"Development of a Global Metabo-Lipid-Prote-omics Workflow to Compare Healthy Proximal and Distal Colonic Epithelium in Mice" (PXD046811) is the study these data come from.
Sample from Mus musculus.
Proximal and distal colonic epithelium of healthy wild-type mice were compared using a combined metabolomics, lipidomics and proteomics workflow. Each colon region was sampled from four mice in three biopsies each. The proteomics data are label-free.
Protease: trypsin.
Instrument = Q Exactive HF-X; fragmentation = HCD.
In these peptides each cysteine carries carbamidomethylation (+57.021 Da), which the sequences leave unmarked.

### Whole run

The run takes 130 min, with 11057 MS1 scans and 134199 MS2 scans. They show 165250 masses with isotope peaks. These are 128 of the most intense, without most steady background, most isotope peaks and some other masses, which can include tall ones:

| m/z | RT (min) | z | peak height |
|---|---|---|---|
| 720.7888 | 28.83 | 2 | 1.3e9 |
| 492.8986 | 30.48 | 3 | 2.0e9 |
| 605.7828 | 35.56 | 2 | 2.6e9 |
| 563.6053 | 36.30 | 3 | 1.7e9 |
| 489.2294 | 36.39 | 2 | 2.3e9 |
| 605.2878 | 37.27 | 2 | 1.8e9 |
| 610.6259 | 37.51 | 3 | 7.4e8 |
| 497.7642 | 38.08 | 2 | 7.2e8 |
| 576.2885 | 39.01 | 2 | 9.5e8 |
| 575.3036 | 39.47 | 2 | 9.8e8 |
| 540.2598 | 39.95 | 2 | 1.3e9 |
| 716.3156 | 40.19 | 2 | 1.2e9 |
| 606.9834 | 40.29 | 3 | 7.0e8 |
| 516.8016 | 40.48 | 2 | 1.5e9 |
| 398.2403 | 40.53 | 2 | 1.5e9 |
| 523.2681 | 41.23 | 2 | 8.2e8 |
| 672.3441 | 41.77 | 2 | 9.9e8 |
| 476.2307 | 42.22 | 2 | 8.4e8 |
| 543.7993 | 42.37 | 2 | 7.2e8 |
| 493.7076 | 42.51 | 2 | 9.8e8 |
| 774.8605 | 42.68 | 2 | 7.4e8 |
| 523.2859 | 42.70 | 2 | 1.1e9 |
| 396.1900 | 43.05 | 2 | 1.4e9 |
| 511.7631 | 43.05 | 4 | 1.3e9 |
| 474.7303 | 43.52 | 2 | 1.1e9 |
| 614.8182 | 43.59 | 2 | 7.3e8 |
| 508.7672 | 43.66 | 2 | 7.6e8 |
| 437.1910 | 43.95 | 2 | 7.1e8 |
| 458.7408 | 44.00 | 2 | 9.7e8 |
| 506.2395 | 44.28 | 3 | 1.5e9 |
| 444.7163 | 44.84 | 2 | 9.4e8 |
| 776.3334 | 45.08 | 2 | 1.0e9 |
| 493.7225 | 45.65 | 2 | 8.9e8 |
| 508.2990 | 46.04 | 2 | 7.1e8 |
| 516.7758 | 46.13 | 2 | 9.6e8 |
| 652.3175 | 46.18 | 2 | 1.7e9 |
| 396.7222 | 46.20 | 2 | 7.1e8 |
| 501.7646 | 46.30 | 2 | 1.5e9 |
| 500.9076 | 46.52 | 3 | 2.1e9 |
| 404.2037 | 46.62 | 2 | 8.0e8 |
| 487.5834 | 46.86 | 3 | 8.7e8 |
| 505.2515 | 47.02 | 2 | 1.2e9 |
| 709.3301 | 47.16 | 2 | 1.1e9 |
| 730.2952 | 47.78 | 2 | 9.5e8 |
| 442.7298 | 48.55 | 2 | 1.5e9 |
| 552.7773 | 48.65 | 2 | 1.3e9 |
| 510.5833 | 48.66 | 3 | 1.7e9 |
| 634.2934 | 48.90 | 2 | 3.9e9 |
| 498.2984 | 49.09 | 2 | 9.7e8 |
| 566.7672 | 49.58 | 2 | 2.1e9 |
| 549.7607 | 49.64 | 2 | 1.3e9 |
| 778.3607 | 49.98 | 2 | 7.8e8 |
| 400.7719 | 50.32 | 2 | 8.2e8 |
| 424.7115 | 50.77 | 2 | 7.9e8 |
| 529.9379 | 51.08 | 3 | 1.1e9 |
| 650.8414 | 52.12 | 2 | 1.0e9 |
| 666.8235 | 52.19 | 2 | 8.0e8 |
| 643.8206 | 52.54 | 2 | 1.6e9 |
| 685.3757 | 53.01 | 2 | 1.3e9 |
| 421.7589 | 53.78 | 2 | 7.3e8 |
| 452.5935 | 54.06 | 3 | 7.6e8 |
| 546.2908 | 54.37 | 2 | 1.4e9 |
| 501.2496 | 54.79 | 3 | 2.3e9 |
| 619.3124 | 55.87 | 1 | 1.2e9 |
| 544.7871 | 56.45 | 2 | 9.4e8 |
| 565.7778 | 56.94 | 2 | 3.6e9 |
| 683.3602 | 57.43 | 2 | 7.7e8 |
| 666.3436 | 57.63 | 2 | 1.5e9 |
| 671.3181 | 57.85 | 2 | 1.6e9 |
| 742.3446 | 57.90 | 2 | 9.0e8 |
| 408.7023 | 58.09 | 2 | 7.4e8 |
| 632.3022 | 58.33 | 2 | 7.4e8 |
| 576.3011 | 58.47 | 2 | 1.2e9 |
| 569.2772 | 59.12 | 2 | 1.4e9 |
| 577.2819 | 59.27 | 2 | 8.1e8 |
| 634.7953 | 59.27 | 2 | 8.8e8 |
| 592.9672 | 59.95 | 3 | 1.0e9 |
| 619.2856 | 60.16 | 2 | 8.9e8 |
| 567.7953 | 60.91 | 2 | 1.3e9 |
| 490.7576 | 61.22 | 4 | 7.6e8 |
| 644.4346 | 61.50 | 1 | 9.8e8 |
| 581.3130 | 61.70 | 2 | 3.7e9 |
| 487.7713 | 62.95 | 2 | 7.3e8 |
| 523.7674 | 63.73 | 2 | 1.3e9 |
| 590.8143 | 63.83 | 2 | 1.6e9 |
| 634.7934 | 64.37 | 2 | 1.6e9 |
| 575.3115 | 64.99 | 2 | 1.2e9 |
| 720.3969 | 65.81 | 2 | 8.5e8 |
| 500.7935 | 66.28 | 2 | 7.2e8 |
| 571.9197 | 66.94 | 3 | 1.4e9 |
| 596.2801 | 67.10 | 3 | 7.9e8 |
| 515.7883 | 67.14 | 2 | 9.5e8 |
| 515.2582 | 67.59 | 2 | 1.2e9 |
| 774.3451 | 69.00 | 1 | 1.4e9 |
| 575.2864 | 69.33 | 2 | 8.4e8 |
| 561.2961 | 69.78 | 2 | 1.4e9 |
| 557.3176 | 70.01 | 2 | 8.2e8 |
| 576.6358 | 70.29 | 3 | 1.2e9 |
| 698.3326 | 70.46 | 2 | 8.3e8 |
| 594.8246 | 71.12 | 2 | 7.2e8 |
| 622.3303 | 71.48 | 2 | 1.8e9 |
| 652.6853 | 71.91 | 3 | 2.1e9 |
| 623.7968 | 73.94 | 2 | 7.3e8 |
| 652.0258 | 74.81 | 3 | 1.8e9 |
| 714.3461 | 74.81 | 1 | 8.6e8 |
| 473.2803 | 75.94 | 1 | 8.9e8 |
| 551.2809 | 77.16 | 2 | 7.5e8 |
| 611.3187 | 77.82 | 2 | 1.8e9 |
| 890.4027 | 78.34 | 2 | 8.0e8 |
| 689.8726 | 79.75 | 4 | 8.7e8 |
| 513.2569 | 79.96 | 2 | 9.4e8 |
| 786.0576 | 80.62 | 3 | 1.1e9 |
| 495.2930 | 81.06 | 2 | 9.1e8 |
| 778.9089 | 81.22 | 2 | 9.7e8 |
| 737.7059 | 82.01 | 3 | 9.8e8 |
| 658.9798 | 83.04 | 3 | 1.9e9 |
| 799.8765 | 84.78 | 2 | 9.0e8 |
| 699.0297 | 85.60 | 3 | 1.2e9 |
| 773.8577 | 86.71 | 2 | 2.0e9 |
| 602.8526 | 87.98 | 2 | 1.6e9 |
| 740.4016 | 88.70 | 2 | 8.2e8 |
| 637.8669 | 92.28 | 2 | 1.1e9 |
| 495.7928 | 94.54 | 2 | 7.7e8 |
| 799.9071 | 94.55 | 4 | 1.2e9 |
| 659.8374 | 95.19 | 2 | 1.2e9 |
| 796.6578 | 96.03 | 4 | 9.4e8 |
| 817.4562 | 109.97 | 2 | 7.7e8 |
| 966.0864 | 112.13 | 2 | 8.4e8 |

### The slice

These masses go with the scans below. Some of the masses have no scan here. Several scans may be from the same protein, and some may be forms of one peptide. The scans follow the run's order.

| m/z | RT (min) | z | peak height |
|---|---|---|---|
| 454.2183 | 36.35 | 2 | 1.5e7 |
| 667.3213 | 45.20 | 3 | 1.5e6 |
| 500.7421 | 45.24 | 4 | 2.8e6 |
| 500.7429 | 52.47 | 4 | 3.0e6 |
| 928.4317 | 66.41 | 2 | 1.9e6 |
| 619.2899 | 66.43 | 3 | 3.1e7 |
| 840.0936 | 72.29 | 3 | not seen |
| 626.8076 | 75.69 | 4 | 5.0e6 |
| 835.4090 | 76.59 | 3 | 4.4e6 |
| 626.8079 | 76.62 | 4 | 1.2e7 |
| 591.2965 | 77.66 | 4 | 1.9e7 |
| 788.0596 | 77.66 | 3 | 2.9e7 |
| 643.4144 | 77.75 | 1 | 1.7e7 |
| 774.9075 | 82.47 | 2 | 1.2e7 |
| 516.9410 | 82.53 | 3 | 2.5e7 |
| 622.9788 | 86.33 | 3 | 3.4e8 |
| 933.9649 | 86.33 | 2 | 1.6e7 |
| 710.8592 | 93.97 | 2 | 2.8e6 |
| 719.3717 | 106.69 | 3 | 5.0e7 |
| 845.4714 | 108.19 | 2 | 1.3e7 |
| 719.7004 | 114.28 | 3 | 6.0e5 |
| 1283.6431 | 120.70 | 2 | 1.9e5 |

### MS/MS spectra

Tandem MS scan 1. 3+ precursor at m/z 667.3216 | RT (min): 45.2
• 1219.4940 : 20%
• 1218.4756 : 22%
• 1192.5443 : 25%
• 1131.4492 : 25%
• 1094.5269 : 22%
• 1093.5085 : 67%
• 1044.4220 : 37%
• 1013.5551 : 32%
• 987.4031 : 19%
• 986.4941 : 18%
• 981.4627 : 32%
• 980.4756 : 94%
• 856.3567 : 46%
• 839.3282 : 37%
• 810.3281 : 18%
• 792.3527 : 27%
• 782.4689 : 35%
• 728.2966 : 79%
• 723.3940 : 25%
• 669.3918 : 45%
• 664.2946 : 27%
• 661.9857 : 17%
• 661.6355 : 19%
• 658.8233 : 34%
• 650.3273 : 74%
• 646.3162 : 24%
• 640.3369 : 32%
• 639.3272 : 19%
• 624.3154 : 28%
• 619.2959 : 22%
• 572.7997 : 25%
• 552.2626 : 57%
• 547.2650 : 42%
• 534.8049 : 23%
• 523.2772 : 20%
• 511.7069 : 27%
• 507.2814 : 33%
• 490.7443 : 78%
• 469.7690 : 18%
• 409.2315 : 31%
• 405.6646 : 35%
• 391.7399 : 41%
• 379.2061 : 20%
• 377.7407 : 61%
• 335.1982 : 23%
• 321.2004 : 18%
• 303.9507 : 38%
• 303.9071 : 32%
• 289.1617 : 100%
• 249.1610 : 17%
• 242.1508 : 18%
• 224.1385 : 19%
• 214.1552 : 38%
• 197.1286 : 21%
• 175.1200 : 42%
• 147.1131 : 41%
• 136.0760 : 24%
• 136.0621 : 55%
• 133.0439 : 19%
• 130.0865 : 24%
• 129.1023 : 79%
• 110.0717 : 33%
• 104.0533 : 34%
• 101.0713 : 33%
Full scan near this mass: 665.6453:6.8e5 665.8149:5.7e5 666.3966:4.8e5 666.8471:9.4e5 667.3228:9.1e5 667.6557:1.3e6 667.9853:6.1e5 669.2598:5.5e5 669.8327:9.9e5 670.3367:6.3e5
Candidate sequences: {"KGRPMVISSGMQSM(+15.99)DTMK": "good, 95%", "KGRPMVISSGMQSMDTM(+15.99)K": "speculative, 5%"}
The fragments leave the site open.
Assigned peaks (top candidate): 147.1131 (y1), 379.2061 (y3), 728.2966 (y6), 856.3567 (y7), 987.4031 (y8), 1044.4220 (y9), 1131.4492 (y10), 1218.4756 (y11), 669.3918 (b6), 335.1982 (b6++), 782.4689 (b7), 391.7399 (b7++), 1013.5551 (b10), 507.2814 (b10++), 572.7997 (b11++), 129.1023 (y1-H2O), 130.0865 (y1-NH3), 664.2946 (y6-CH4SO), 792.3527 (y7-CH4SO), 839.3282 (y7-NH3), 469.7690 (b9-H2O++), 661.6355 (precursor-NH3+++), 101.0713 (imm. Q), 104.0533 (imm. M)

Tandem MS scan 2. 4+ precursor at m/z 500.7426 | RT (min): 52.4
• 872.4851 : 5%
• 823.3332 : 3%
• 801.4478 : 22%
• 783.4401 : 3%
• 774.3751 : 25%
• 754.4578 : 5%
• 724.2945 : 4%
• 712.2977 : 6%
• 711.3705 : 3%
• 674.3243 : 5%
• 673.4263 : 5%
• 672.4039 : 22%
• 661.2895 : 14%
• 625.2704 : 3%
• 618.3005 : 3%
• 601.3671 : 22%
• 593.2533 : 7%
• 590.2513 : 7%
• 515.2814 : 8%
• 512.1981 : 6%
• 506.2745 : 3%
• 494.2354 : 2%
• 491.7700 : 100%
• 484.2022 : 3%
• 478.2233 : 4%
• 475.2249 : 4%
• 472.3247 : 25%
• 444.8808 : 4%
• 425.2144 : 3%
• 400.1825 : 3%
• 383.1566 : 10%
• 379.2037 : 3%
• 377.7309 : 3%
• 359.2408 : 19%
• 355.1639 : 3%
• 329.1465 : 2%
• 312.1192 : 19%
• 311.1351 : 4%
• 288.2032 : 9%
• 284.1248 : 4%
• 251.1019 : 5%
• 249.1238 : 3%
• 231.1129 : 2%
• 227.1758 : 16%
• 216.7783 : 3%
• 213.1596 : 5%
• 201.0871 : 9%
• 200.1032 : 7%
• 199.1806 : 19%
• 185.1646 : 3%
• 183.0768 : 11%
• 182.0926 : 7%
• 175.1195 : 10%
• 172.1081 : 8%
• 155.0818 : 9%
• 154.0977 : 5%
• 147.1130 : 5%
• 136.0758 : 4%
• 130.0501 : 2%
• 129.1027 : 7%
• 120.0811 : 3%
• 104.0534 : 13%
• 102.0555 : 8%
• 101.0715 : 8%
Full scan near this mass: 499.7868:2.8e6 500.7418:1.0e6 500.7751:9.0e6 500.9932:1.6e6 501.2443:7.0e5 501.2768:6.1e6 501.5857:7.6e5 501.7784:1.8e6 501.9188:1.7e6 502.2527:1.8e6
Candidate sequences: {"KGRPM(+15.99)VISSGMQSMDTMK": "good, 85%", "KGRPMVISSGM(+15.99)QSMDTMK": "speculative, 5%"}
The fragments leave the site open.
Assigned peaks (top candidate): 147.1130 (y1), 379.2037 (y3), 494.2354 (y4), 625.2704 (y5), 712.2977 (y6), 515.2814 (b10++), 129.1027 (y1-H2O), 823.3332 (y7-NH3), 506.2745 (b10-H2O++), 101.0715 (imm. Q), 104.0534 (imm. M)
Another precursor seems to contribute: QAEAELALR/2 at m/z 500.77, with 175.1195 (y1), 200.1032 (b2), 288.2032 (y2), 329.1465 (b3), 359.2408 (y3), 400.1825 (b4), 472.3247 (y4), 601.3671 (y5), 672.4039 (y6), 801.4478 (y7), 872.4851 (y8)

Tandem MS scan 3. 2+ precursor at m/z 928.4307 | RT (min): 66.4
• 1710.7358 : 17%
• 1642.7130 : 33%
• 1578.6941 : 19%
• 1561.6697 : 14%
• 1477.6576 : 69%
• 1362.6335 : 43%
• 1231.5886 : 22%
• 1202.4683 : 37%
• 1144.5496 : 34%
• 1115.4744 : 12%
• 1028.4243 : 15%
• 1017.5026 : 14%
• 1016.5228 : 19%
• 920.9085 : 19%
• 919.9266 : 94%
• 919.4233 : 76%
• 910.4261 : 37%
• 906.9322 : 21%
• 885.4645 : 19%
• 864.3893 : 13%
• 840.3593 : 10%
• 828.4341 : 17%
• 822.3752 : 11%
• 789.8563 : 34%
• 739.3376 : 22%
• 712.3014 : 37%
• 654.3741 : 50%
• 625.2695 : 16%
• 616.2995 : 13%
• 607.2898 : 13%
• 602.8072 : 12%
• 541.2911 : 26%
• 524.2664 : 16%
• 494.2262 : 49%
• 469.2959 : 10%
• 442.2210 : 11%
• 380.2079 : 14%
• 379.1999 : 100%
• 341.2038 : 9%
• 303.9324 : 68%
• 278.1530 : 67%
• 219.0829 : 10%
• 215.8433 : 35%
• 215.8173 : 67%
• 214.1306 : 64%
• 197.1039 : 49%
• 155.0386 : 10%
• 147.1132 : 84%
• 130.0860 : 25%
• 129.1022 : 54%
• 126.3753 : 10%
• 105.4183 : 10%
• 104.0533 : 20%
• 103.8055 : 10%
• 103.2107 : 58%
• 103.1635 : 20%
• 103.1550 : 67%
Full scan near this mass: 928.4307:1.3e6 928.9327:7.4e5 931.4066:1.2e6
Compared with scan 2, the neutral mass is about 144.09 Da lighter. Recurring here: that scan's y1, y3, y4, y5 and y6.
Candidate sequences: {"GRPMVISSGMQSMDTMK": "firm, 99%"}
Assigned peaks: 147.1132 (y1), 278.1530 (y2), 379.1999 (y3), 494.2262 (y4), 625.2695 (y5), 712.3014 (y6), 840.3593 (y7), 1028.4243 (y9), 1202.4683 (y11), 1642.7130 (y15), 214.1306 (b2), 442.2210 (b4), 541.2911 (b5), 654.3741 (b6), 828.4341 (b8), 885.4645 (b9), 1144.5496 (b11), 1231.5886 (b12), 616.2995 (b12++), 1362.6335 (b13), 1477.6576 (b14), 739.3376 (b14++), 1578.6941 (b15), 789.8563 (b15++), 129.1022 (y1-H2O), 130.0860 (y1-NH3), 197.1039 (b2-NH3), 524.2664 (b5-NH3), 607.2898 (b12-H2O++), 1561.6697 (b15-NH3), 919.4233 (precursor-H2O++), 919.9266 (precursor-NH3++), 104.0533 (imm. M)

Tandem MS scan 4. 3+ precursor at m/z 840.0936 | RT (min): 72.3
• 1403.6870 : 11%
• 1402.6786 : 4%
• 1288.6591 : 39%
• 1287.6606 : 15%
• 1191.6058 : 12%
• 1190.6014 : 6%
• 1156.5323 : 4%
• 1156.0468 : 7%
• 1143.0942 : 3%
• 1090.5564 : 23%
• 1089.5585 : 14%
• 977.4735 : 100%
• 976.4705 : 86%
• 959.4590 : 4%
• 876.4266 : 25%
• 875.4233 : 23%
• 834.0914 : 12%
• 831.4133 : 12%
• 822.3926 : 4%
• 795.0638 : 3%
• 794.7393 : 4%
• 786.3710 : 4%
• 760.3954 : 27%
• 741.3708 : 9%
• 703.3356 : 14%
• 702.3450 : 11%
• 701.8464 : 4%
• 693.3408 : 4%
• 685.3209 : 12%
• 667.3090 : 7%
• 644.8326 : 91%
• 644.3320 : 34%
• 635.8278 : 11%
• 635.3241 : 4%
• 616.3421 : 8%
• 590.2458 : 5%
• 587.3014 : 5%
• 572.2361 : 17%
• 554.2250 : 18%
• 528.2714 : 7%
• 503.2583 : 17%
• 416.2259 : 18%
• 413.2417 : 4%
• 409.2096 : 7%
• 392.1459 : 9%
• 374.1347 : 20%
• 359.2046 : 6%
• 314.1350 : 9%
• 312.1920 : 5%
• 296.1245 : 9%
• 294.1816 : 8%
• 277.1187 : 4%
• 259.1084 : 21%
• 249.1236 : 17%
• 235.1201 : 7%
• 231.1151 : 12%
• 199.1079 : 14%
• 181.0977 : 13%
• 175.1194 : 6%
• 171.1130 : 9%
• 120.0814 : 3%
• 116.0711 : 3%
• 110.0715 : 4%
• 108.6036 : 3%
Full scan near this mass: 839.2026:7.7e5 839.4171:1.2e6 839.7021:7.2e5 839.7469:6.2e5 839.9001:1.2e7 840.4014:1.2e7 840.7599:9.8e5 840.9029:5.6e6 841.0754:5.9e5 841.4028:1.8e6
Candidate sequences: {"HPCFIIAEIGQNHQGDIDVAKR": "tentative, 60%"}
Assigned peaks: 175.1194 (y1), 235.1201 (b2), 831.4133 (y15-H2O++), 834.0914 (precursor-H2O+++), 110.0715 (imm. H), 120.0814 (imm. F)
Another precursor seems to contribute: EFDPTITDGSLSGPSR/2 at m/z 839.90, with 277.1187 (b2), 359.2046 (y3), 392.1459 (b3), 416.2259 (y4), 503.2583 (y5), 590.2458 (b5), 616.3421 (y6), 760.3954 (y8), 875.4233 (y9), 976.4705 (y10), 1089.5585 (y11), 1190.6014 (y12), 1287.6606 (y13), 1402.6786 (y14)

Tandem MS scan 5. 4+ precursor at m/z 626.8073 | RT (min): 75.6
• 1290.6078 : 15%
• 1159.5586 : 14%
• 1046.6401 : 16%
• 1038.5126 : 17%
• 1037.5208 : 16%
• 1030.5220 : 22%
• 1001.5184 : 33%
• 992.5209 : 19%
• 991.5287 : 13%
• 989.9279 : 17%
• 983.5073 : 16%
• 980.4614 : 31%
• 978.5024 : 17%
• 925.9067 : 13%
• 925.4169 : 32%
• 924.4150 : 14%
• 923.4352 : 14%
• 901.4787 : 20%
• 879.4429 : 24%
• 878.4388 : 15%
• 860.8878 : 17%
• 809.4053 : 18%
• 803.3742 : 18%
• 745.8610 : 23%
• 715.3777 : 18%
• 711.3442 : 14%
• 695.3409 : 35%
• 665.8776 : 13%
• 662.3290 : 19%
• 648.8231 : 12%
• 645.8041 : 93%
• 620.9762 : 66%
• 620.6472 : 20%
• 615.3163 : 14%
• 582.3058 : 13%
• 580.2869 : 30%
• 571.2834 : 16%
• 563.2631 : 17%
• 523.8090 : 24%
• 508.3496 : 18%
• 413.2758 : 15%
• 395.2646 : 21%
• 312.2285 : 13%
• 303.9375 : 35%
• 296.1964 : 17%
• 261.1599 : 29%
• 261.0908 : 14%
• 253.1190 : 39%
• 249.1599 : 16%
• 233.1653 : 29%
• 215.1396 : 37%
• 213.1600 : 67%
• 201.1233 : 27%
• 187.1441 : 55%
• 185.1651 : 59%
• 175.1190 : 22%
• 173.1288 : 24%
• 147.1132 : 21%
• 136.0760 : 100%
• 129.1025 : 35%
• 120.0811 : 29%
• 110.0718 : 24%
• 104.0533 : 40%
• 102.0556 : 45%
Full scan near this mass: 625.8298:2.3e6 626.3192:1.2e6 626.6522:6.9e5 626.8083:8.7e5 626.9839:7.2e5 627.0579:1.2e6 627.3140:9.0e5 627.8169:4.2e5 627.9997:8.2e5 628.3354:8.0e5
Candidate sequences: {"VLVTIEEDDTVMEESVESHSKK": "firm, 99%"}
Assigned peaks: 147.1132 (y1), 715.3777 (y6), 901.4787 (y8), 1030.5220 (y9), 1159.5586 (y10), 580.2869 (y10++), 1290.6078 (y11), 645.8041 (y11++), 695.3409 (y12++), 745.8610 (y13++), 803.3742 (y14++), 860.8878 (y15++), 925.4169 (y16++), 989.9279 (y17++), 213.1600 (b2), 312.2285 (b3), 413.2758 (b4), 129.1025 (y1-H2O), 571.2834 (y10-H2O++), 395.2646 (b4-H2O), 508.3496 (b5-H2O), 185.1651 (a2), 102.0556 (imm. E), 104.0533 (imm. M), 110.0718 (imm. H)

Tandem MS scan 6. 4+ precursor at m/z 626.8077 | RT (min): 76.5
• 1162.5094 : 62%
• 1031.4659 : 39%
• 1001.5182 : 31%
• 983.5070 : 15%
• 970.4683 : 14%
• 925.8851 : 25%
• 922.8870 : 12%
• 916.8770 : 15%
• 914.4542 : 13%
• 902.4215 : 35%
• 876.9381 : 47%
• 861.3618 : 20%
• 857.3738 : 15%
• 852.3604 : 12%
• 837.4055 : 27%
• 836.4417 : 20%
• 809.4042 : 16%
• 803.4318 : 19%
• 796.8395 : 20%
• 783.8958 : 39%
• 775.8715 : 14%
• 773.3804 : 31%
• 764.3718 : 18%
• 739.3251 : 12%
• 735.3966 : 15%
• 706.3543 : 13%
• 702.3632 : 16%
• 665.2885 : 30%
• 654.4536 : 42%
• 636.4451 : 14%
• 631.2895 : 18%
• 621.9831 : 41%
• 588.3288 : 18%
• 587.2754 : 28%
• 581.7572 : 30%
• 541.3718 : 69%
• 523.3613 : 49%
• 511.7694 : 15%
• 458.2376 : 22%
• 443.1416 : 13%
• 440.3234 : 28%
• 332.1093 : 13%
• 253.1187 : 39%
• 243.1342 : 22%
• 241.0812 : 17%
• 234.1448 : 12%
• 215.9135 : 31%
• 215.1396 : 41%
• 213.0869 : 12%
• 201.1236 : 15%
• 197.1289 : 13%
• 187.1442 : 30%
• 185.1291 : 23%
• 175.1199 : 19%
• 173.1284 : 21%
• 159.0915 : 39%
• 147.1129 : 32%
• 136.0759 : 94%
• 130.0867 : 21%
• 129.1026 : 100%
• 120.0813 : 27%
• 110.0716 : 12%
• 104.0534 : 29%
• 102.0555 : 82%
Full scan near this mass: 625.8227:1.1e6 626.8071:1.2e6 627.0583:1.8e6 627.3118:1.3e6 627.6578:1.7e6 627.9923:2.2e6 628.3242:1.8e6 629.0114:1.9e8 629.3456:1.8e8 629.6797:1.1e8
Candidate sequences: {"KVLVTIEEDDTVMEESVESHSK": "firm, 99%"}
Assigned peaks: 147.1129 (y1), 234.1448 (y2), 458.2376 (y4), 587.2754 (y5), 773.3804 (y7), 902.4215 (y8), 1031.4659 (y9), 1162.5094 (y10), 581.7572 (y10++), 631.2895 (y11++), 739.3251 (y13++), 796.8395 (y14++), 861.3618 (y15++), 925.8851 (y16++), 440.3234 (b4), 541.3718 (b5), 654.4536 (b6), 129.1026 (y1-H2O), 130.0867 (y1-NH3), 852.3604 (y15-H2O++), 916.8770 (y16-H2O++), 523.3613 (b5-H2O), 636.4451 (b6-H2O), 332.1093 (DDT internal), 102.0555 (imm. E), 104.0534 (imm. M), 110.0716 (imm. H)

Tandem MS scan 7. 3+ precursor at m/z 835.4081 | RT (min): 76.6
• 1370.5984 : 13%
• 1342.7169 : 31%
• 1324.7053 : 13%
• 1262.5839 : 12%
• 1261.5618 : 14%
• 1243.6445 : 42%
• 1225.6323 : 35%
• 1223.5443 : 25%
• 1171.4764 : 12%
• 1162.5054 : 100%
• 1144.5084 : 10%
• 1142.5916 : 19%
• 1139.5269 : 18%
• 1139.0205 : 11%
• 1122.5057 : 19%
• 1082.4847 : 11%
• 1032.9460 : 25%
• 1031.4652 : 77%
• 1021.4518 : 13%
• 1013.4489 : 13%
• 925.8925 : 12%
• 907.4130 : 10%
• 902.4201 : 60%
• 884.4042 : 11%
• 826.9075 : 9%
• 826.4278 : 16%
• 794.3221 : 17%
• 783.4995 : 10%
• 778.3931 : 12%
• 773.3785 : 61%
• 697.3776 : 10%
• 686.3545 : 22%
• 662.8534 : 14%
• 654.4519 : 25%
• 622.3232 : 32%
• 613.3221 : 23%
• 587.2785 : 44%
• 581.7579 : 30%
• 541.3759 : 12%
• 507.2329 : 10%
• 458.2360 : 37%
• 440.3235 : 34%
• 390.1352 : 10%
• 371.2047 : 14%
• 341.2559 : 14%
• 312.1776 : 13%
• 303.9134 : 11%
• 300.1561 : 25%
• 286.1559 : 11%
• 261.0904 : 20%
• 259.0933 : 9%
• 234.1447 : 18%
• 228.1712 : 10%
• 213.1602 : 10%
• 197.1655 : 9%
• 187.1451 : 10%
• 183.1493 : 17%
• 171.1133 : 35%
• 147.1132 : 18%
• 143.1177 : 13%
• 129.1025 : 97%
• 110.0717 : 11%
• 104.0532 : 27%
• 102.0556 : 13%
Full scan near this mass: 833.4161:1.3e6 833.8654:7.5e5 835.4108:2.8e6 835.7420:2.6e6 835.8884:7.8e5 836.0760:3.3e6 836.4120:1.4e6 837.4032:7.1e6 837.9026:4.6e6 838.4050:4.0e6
The same neutral mass as scan 6, in a different charge state and at about the same time. Recurring here: that scan's y4, y5, y7, y8, y9, y10, y10++ and y16++.
Candidate sequences: {"KVLVTIEEDDTVMEESVESHSK": "firm, 99%"}
Assigned peaks: 147.1132 (y1), 234.1447 (y2), 371.2047 (y3), 458.2360 (y4), 587.2785 (y5), 686.3545 (y6), 773.3785 (y7), 902.4201 (y8), 1031.4652 (y9), 1162.5054 (y10), 581.7579 (y10++), 1261.5618 (y11), 925.8925 (y16++), 1032.9460 (y18++), 1082.4847 (y19++), 1139.0205 (y20++), 228.1712 (b2), 341.2559 (b3), 440.3235 (b4), 541.3759 (b5), 654.4519 (b6), 783.4995 (b7), 1142.5916 (b10), 1243.6445 (b11), 622.3232 (b11++), 1342.7169 (b12), 129.1025 (y1-H2O), 884.4042 (y8-H2O), 1013.4489 (y9-H2O), 507.2329 (y9-H2O++), 1144.5084 (y10-H2O), 1225.6323 (b11-H2O), 613.3221 (b11-H2O++), 1324.7053 (b12-H2O), 662.8534 (b12-H2O++), 213.1602 (VL internal), 259.0933 (EE internal), 261.0904 (ME internal), 390.1352 (MEE internal), 102.0556 (imm. E), 104.0532 (imm. M), 110.0717 (imm. H), 1139.5269 (y20++ M+1)

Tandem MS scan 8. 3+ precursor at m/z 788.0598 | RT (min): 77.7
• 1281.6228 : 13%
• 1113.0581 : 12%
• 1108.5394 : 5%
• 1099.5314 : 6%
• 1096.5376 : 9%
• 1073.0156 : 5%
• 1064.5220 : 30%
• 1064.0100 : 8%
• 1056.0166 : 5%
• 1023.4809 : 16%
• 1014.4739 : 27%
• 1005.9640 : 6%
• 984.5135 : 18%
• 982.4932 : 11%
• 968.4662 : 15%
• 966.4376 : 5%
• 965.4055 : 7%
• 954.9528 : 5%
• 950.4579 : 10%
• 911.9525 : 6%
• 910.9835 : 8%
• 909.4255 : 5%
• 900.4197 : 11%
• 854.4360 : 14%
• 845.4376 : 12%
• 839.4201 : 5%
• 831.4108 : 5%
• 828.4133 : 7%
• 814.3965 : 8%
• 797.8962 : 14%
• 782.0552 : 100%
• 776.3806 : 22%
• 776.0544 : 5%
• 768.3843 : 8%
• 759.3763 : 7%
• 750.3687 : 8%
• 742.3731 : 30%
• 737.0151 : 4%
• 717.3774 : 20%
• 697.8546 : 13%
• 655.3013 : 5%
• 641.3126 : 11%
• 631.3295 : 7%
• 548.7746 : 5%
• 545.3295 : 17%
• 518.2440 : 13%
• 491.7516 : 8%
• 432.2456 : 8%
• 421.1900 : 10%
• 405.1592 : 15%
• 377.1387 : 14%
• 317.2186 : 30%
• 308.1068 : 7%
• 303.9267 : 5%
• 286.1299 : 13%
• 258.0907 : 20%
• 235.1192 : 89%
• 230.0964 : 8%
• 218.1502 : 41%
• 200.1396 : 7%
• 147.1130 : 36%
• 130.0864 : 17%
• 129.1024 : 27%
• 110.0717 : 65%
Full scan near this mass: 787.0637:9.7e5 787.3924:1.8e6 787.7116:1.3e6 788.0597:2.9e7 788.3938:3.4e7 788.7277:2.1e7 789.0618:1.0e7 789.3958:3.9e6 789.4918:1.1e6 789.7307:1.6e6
Candidate sequences: {"HPCFIIAEIGQNHQGDIDVAK": "firm, 99%"}
Assigned peaks: 147.1130 (y1), 218.1502 (y2), 317.2186 (y3), 432.2456 (y4), 545.3295 (y5), 717.3774 (y7), 845.4376 (y8), 982.4932 (y9), 491.7516 (y9++), 1096.5376 (y10), 548.7746 (y10++), 1281.6228 (y12), 641.3126 (y12++), 697.8546 (y13++), 797.8962 (y15++), 854.4360 (y16++), 910.9835 (y17++), 984.5135 (y18++), 1064.5220 (y19++), 1113.0581 (y20++), 742.3731 (y20+++), 235.1192 (b2), 655.3013 (b5), 768.3843 (b6), 839.4201 (b7), 968.4662 (b8), 759.3763 (b13++), 909.4255 (b16++), 1023.4809 (b18++), 1073.0156 (b19++), 1108.5394 (b20++), 129.1024 (y1-H2O), 130.0864 (y1-NH3), 200.1396 (y2-H2O), 828.4133 (y8-NH3), 1056.0166 (y19-NH3++), 377.1387 (b3-H2O), 750.3687 (b6-H2O), 950.4579 (b8-H2O), 814.3965 (b14-H2O++), 900.4197 (b16-H2O++), 1014.4739 (b18-H2O++), 1064.0100 (b19-H2O++), 1099.5314 (b20-H2O++), 782.0552 (precursor-H2O+++), 230.0964 (PC-CO internal), 258.0907 (PC internal), 308.1068 (CF internal), 405.1592 (PCF internal), 421.1900 (CFI internal), 518.2440 (PCFI internal), 631.3295 (PCFII internal), 110.0717 (imm. H)

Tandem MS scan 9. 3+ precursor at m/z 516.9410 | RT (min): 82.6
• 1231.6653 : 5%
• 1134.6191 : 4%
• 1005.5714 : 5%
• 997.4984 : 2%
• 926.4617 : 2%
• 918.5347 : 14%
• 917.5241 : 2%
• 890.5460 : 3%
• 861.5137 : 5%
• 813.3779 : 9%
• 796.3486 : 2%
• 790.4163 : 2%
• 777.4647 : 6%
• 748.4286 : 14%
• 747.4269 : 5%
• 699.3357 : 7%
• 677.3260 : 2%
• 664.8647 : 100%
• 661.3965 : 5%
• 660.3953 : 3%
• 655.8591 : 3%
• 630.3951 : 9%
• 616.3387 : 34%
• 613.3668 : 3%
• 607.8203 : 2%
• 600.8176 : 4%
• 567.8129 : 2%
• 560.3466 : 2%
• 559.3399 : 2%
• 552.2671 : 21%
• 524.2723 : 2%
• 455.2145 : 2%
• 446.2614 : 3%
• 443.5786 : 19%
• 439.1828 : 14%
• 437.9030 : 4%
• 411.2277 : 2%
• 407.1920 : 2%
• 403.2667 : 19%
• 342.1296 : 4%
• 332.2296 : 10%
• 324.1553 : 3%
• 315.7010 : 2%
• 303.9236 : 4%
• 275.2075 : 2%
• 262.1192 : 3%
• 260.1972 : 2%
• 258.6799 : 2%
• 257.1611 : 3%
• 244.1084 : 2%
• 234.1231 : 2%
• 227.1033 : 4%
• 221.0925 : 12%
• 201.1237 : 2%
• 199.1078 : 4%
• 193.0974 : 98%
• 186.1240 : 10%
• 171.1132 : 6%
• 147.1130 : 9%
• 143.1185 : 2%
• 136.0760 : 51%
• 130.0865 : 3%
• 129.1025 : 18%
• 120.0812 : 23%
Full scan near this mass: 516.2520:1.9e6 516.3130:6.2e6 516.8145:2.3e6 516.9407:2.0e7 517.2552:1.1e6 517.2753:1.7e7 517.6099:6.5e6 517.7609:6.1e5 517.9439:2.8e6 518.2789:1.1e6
Candidate sequences: {"GYPPEDIFNLAGKK": "firm, 99%"}
Assigned peaks: 147.1130 (y1), 275.2075 (y2), 332.2296 (y3), 403.2667 (y4), 258.6799 (y5++), 630.3951 (y6), 315.7010 (y6++), 777.4647 (y7), 890.5460 (y8), 1005.5714 (y9), 1134.6191 (y10), 567.8129 (y10++), 1231.6653 (y11), 616.3387 (y11++), 411.2277 (y11+++), 664.8647 (y12++), 443.5786 (y12+++), 221.0925 (b2), 129.1025 (y1-H2O), 130.0865 (y1-NH3), 613.3668 (y6-NH3), 607.8203 (y11-NH3++), 655.8591 (y12-H2O++), 193.0974 (a2), 186.1240 (GK internal), 199.1078 (PE-CO internal), 227.1033 (PE internal), 234.1231 (FN-CO internal), 257.1611 (AGK internal), 262.1192 (FN internal), 324.1553 (PPE internal), 342.1296 (PED internal), 439.1828 (PPED internal), 455.2145 (PEDI internal), 552.2671 (PPEDI internal), 699.3357 (PPEDIF internal), 120.0812 (imm. F), 136.0760 (imm. Y)

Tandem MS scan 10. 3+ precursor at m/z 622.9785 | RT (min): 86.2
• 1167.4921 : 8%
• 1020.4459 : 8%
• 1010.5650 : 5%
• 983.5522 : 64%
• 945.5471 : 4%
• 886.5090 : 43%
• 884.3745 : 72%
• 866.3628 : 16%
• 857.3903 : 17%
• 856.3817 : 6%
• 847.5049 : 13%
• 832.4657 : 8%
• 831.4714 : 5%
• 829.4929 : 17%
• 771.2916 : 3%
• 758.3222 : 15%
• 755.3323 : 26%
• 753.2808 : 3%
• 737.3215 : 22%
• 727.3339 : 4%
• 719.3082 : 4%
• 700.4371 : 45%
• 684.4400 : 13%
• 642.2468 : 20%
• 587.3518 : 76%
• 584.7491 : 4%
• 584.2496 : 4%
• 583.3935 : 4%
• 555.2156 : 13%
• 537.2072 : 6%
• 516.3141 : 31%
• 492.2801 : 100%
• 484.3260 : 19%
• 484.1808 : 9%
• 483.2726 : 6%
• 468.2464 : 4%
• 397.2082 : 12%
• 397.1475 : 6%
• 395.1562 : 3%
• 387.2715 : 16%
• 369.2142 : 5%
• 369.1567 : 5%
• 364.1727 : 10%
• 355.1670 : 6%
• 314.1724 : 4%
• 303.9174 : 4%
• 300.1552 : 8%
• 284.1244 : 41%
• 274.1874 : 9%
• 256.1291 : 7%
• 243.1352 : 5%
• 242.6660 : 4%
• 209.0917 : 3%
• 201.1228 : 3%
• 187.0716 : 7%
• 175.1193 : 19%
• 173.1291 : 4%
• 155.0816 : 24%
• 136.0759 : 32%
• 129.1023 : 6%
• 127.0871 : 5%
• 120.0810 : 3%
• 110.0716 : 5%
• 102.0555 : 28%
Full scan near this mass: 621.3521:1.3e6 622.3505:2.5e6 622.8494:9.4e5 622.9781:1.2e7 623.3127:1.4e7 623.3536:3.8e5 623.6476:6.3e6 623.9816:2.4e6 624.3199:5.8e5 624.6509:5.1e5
Candidate sequences: {"GSDHSASLEPGELAELVR": "firm, 99%"}
Assigned peaks: 175.1193 (y1), 274.1874 (y2), 387.2715 (y3), 516.3141 (y4), 587.3518 (y5), 700.4371 (y6), 983.5522 (y9), 492.2801 (y9++), 397.1475 (b4), 484.1808 (b5), 555.2156 (b6), 642.2468 (b7), 755.3323 (b8), 884.3745 (b9), 1167.4921 (b12), 584.2496 (b12++), 483.2726 (y9-H2O++), 537.2072 (b6-H2O), 737.3215 (b8-H2O), 866.3628 (b9-H2O), 1020.4459 (b11-H2O), 727.3339 (a8), 856.3817 (a9), 127.0871 (PG-CO internal), 155.0816 (PG internal), 173.1291 (SL-CO internal), 187.0716 (GE internal), 201.1228 (SL internal), 243.1352 (LE internal), 284.1244 (EPG internal), 300.1552 (GEL internal), 314.1724 (ELA internal), 397.2082 (LEPG internal), 468.2464 (PGELA internal), 102.0555 (imm. E), 110.0716 (imm. H), 584.7491 (b12++ M+1)

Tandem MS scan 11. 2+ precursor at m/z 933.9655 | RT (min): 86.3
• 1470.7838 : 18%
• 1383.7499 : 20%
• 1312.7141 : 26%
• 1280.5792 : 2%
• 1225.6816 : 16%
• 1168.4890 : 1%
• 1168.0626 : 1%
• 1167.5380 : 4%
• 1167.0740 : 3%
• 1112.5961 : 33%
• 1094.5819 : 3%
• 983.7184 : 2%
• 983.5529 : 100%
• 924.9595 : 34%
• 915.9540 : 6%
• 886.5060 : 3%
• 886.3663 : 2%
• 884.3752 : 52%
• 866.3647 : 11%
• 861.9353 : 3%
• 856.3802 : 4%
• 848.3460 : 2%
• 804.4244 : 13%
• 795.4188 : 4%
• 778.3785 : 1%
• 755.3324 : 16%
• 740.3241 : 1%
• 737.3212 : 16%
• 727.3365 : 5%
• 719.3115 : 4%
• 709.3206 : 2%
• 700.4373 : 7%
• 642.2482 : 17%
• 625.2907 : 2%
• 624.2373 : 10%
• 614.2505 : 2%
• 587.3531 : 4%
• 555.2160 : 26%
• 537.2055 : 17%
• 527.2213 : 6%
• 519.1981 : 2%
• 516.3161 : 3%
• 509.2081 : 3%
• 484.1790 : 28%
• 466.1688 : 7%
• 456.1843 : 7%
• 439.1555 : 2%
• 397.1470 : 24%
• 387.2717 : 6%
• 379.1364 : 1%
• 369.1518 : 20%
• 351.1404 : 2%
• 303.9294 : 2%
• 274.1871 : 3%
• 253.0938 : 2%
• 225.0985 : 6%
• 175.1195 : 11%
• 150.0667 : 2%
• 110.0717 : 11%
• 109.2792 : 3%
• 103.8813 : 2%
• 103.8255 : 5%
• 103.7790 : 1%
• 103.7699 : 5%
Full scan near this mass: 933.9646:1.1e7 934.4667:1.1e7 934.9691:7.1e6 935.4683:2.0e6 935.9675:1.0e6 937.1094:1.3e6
Same neutral mass as scan 10, in a different charge state and at about the same time. The peaks in common include scan 10's b9, y1, y2, y3, y4, y5, y6 and y9.
Candidate sequences: {"GSDHSASLEPGELAELVR": "firm, 99%"}
Assigned peaks: 175.1195 (y1), 274.1871 (y2), 387.2717 (y3), 516.3161 (y4), 587.3531 (y5), 700.4373 (y6), 886.5060 (y8), 983.5529 (y9), 1112.5961 (y10), 1225.6816 (y11), 1312.7141 (y12), 1383.7499 (y13), 1470.7838 (y14), 804.4244 (y15++), 861.9353 (y16++), 397.1470 (b4), 484.1790 (b5), 555.2160 (b6), 642.2482 (b7), 755.3324 (b8), 884.3752 (b9), 1280.5792 (b13), 1094.5819 (y10-H2O), 795.4188 (y15-H2O++), 379.1364 (b4-H2O), 466.1688 (b5-H2O), 537.2055 (b6-H2O), 624.2373 (b7-H2O), 737.3212 (b8-H2O), 866.3647 (b9-H2O), 369.1518 (a4), 456.1843 (a5), 527.2213 (a6), 614.2505 (a7), 727.3365 (a8), 856.3802 (a9), 924.9595 (precursor-H2O++), 225.0985 (HS internal), 253.0938 (DH internal), 110.0717 (imm. H)

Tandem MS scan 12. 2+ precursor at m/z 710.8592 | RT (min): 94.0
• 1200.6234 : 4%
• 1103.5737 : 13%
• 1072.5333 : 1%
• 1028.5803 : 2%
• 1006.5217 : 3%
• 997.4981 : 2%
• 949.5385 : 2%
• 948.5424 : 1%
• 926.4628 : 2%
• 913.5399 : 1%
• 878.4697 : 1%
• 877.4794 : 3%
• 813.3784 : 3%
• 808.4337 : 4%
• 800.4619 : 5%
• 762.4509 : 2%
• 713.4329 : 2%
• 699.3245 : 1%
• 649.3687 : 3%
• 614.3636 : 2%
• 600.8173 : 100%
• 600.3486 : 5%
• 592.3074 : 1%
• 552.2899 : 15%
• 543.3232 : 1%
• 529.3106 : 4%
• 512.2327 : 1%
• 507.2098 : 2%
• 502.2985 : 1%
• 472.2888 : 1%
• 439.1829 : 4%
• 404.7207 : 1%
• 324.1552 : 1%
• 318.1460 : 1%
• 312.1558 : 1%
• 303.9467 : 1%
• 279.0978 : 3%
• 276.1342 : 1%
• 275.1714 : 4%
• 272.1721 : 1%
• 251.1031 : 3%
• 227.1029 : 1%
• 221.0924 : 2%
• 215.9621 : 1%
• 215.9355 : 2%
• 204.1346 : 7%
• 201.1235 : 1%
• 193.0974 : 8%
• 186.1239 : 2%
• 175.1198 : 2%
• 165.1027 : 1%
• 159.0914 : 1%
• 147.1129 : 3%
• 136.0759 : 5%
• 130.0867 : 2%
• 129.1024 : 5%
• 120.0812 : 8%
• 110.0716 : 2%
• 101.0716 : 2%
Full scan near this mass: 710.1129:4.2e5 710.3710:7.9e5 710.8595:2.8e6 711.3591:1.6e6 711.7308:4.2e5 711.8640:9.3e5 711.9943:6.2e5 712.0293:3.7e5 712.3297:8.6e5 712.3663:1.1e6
Relative to scan 9, the neutral mass is about 128.10 Da lighter. Recurring here: that scan's b2 and y1. Moved by the same mass: that scan's y3 to 204.1346 (y2 here), y4 to 275.1714 (y3 here), y6 to 502.2985 (y5 here), y7 to 649.3687 (y6 here), y8 to 762.4509 (y7 here).
Candidate sequences: {"GYPPEDIFNLAGK": "firm, 99%"}
Assigned peaks: 147.1129 (y1), 204.1346 (y2), 275.1714 (y3), 502.2985 (y5), 649.3687 (y6), 762.4509 (y7), 877.4794 (y8), 1006.5217 (y9), 1103.5737 (y10), 552.2899 (y10++), 1200.6234 (y11), 600.8173 (y11++), 221.0924 (b2), 318.1460 (b3), 129.1024 (y1-H2O), 130.0867 (y1-NH3), 186.1239 (y2-H2O), 592.3074 (y11-NH3++), 193.0974 (a2), 227.1029 (PE internal), 324.1552 (PPE internal), 439.1829 (PPED internal), 120.0812 (imm. F), 136.0759 (imm. Y)

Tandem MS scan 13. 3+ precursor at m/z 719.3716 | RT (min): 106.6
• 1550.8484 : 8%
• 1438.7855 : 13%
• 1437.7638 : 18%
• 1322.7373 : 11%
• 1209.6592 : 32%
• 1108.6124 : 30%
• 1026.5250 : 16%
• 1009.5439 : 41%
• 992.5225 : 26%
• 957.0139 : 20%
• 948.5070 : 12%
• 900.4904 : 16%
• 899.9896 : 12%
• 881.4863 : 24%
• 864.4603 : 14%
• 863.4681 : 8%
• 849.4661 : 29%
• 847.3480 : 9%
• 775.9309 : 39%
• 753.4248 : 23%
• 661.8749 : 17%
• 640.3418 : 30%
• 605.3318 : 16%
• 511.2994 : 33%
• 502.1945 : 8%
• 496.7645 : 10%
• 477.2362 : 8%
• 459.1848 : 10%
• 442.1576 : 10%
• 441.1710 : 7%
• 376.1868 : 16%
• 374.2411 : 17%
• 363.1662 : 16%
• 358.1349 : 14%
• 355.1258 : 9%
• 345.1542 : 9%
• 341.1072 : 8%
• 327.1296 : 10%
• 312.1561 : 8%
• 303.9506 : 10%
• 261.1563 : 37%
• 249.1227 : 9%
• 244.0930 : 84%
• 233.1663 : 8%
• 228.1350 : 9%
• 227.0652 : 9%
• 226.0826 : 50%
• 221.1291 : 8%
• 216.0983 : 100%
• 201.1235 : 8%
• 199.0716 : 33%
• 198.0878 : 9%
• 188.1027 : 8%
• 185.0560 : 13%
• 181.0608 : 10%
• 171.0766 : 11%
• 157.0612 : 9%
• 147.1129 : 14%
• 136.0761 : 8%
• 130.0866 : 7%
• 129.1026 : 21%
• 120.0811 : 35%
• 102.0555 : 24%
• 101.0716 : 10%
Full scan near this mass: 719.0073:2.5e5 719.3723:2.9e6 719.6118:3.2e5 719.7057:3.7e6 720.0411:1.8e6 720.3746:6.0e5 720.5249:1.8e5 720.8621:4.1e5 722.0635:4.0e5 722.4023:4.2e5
Candidate sequences: {"NENTFLDLTVQQIEHLNK": "firm, 99%"}
Assigned peaks: 147.1129 (y1), 261.1563 (y2), 374.2411 (y3), 511.2994 (y4), 640.3418 (y5), 753.4248 (y6), 881.4863 (y7), 1009.5439 (y8), 1108.6124 (y9), 1209.6592 (y10), 605.3318 (y10++), 1322.7373 (y11), 661.8749 (y11++), 1437.7638 (y12), 1550.8484 (y13), 775.9309 (y13++), 849.4661 (y14++), 899.9896 (y15++), 957.0139 (y16++), 244.0930 (b2), 358.1349 (b3), 459.1848 (b4), 129.1026 (y1-H2O), 130.0866 (y1-NH3), 863.4681 (y7-H2O), 864.4603 (y7-NH3), 992.5225 (y8-NH3), 496.7645 (y8-NH3++), 226.0826 (b2-H2O), 227.0652 (b2-NH3), 341.1072 (b3-NH3), 441.1710 (b4-H2O), 442.1576 (b4-NH3), 216.0983 (a2), 201.1235 (TV internal), 221.1291 (TF-CO internal), 228.1350 (VQ internal), 249.1227 (TF internal), 345.1542 (NTF-H2O internal), 363.1662 (NTF internal), 376.1868 (FLD internal), 477.2362 (TFLD internal), 101.0716 (imm. Q), 102.0555 (imm. E), 120.0811 (imm. F), 900.4904 (y15++ M+1)

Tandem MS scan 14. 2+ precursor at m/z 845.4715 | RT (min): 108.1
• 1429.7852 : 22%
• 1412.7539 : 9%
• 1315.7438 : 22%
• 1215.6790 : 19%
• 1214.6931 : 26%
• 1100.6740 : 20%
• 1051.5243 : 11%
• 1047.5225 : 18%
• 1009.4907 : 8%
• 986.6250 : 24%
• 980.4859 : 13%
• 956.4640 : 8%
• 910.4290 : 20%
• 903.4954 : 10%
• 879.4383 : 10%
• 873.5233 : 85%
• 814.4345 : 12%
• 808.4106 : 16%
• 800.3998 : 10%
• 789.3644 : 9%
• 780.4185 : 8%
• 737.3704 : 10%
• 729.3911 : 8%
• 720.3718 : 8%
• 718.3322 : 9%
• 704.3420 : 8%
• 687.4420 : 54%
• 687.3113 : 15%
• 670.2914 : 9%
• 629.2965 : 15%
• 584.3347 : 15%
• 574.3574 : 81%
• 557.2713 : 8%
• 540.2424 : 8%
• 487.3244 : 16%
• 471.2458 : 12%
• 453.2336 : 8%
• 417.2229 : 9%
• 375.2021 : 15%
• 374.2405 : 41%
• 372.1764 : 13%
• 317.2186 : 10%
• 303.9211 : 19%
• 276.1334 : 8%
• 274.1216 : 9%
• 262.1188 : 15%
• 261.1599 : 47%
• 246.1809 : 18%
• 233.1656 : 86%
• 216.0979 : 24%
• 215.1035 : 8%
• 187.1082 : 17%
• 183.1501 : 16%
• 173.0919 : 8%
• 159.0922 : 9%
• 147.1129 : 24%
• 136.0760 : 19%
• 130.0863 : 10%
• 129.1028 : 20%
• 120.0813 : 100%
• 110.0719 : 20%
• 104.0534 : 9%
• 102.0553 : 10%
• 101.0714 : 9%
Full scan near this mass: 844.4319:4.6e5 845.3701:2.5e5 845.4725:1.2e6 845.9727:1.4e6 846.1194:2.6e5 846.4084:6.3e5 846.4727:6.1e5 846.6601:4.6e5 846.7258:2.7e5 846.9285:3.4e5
Candidate sequences: {"IFNTNNLWISLGAVK": "firm, 99%"}
Assigned peaks: 147.1129 (y1), 246.1809 (y2), 317.2186 (y3), 374.2405 (y4), 487.3244 (y5), 574.3574 (y6), 687.4420 (y7), 873.5233 (y8), 1214.6931 (y11), 1315.7438 (y12), 1429.7852 (y13), 261.1599 (b2), 375.2021 (b3), 704.3420 (b6), 129.1028 (y1-H2O), 130.0863 (y1-NH3), 1412.7539 (y13-NH3), 780.4185 (y14-NH3++), 687.3113 (b6-NH3), 800.3998 (b7-NH3), 233.1656 (a2), 216.0979 (NT internal), 262.1188 (FN internal), 120.0813 (imm. F), 159.0922 (imm. W)

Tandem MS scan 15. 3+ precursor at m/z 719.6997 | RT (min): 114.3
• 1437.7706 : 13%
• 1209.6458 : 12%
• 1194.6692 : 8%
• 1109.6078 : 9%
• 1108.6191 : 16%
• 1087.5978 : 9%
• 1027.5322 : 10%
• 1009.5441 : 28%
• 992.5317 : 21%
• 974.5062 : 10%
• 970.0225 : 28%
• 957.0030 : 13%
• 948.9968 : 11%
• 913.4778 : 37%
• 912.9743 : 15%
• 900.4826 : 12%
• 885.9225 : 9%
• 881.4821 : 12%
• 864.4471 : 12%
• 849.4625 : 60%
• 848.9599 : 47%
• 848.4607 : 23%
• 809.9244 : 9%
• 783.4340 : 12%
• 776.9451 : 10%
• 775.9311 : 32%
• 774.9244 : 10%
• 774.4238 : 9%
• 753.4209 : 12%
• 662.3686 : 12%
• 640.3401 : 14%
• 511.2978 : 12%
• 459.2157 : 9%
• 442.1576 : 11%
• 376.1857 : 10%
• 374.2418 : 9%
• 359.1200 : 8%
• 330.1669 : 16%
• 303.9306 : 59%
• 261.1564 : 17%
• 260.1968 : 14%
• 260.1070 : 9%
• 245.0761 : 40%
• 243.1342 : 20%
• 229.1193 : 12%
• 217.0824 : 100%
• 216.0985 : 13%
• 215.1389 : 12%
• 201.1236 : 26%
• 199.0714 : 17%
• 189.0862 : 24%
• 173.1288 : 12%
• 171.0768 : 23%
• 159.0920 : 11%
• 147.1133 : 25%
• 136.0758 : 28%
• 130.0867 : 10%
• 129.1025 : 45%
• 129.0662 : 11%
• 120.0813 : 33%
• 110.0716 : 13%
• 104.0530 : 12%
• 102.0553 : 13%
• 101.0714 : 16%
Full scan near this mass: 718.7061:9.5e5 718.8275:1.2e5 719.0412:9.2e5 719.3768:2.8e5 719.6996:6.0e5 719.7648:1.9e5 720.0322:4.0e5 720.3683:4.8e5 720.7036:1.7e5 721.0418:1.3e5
Against scan 13, the neutral mass is about 0.98 Da heavier. The peaks in common include scan 13's y7, y8, y9, y10, y12, y13++, y14++ and y16++. Shifted by that mass: that scan's b2 to 245.0761, b3 to 359.1200.
Candidate sequences: {"N(+0.98)ENTFLDLTVQQIEHLNK": "good, 95%"}
Assigned peaks: 147.1133 (y1), 261.1564 (y2), 374.2418 (y3), 511.2978 (y4), 640.3401 (y5), 753.4209 (y6), 881.4821 (y7), 1009.5441 (y8), 1108.6191 (y9), 1209.6458 (y10), 1437.7706 (y12), 775.9311 (y13++), 849.4625 (y14++), 957.0030 (y16++), 245.0761 (b2), 359.1200 (b3), 129.1025 (y1-H2O), 130.0867 (y1-NH3), 864.4471 (y7-NH3), 442.1576 (b4-H2O), 217.0824 (a2), 173.1288 (TV-CO internal), 201.1236 (TV internal), 215.1389 (LT internal), 216.0985 (NT internal), 229.1193 (LD internal), 243.1342 (IE internal), 330.1669 (DLT internal), 376.1857 (FLD internal), 101.0714 (imm. Q), 102.0553 (imm. E), 110.0716 (imm. H), 120.0813 (imm. F)

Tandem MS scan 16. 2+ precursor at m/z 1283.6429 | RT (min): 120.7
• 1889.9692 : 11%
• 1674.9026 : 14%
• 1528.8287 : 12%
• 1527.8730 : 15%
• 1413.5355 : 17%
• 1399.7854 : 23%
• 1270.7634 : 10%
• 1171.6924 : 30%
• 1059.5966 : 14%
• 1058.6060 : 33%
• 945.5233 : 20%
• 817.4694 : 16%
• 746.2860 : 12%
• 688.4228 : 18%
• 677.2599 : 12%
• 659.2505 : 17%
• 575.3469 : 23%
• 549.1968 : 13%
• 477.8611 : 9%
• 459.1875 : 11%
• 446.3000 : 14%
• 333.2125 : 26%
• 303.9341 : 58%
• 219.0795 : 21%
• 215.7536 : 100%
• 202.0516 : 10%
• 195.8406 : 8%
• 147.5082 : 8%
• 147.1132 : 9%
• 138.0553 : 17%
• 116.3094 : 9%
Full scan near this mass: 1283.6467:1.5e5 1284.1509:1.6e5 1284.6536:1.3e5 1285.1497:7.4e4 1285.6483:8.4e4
Candidate sequences: {"AM(+15.99)SQDGASQFQEVILQELELSVK": "firm, 99%"}
Assigned peaks: 147.1132 (y1), 333.2125 (y3), 446.3000 (y4), 575.3469 (y5), 688.4228 (y6), 817.4694 (y7), 945.5233 (y8), 1058.6060 (y9), 1171.6924 (y10), 1270.7634 (y11), 1399.7854 (y12), 1527.8730 (y13), 1674.9026 (y14), 219.0795 (b2), 549.1968 (b5), 677.2599 (b7), 659.2505 (b7-H2O), 746.2860 (b8-H2O)

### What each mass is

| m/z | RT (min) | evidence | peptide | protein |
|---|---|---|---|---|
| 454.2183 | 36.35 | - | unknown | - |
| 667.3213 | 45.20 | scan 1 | KGRPMVISSGMQSM(+15.99)DTMK (site uncertain) | Nans |
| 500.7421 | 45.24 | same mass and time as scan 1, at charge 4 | KGRPMVISSGMQSM(+15.99)DTMK (site uncertain) | Nans |
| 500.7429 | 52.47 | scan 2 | KGRPM(+15.99)VISSGMQSMDTMK (site uncertain) | Nans |
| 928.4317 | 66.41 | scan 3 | GRPMVISSGMQSMDTMK | Nans |
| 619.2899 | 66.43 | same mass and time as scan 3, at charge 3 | GRPMVISSGMQSMDTMK | Nans |
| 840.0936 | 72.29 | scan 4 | HPCFIIAEIGQNHQGDIDVAKR (uncertain) | Nans, if the peptide is right |
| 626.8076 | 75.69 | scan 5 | VLVTIEEDDTVMEESVESHSKK | Nans |
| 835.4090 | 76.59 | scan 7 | KVLVTIEEDDTVMEESVESHSK | Nans |
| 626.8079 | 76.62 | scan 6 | KVLVTIEEDDTVMEESVESHSK | Nans |
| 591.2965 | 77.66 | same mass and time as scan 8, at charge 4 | HPCFIIAEIGQNHQGDIDVAK | Nans |
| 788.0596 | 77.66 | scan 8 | HPCFIIAEIGQNHQGDIDVAK | Nans |
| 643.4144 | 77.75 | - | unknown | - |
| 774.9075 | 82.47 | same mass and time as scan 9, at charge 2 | GYPPEDIFNLAGKK | Nans |
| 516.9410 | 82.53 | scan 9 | GYPPEDIFNLAGKK | Nans |
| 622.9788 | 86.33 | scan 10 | GSDHSASLEPGELAELVR | Nans |
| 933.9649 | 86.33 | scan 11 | GSDHSASLEPGELAELVR | Nans |
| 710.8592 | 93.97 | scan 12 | GYPPEDIFNLAGK | Nans |
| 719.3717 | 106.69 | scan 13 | NENTFLDLTVQQIEHLNK | Ugp2 |
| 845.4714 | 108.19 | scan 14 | IFNTNNLWISLGAVK | Ugp2 |
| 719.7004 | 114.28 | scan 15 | N(+0.98)ENTFLDLTVQQIEHLNK | Ugp2 |
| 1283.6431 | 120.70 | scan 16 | AM(+15.99)SQDGASQFQEVILQELELSVK | Ugp2 |

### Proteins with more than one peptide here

- Scans 1, 2, 3, 5, 6, 7, 8, 9, 10, 11 and 12: 8 peptides of N-acetylneuraminate-9-phosphate synthase (Nans, Q99J77). These scans cover residues 17-37, 149-166, 247-264 and 321-356 of its 359 residues. Scan 4 may belong here too.
- Scans 13, 14, 15 and 16: 3 peptides of UTP--glucose-1-phosphate uridylyltransferase (Ugp2, Q91ZJ5). These scans cover residues 11-33, 134-151 and 326-340 of its 508 residues.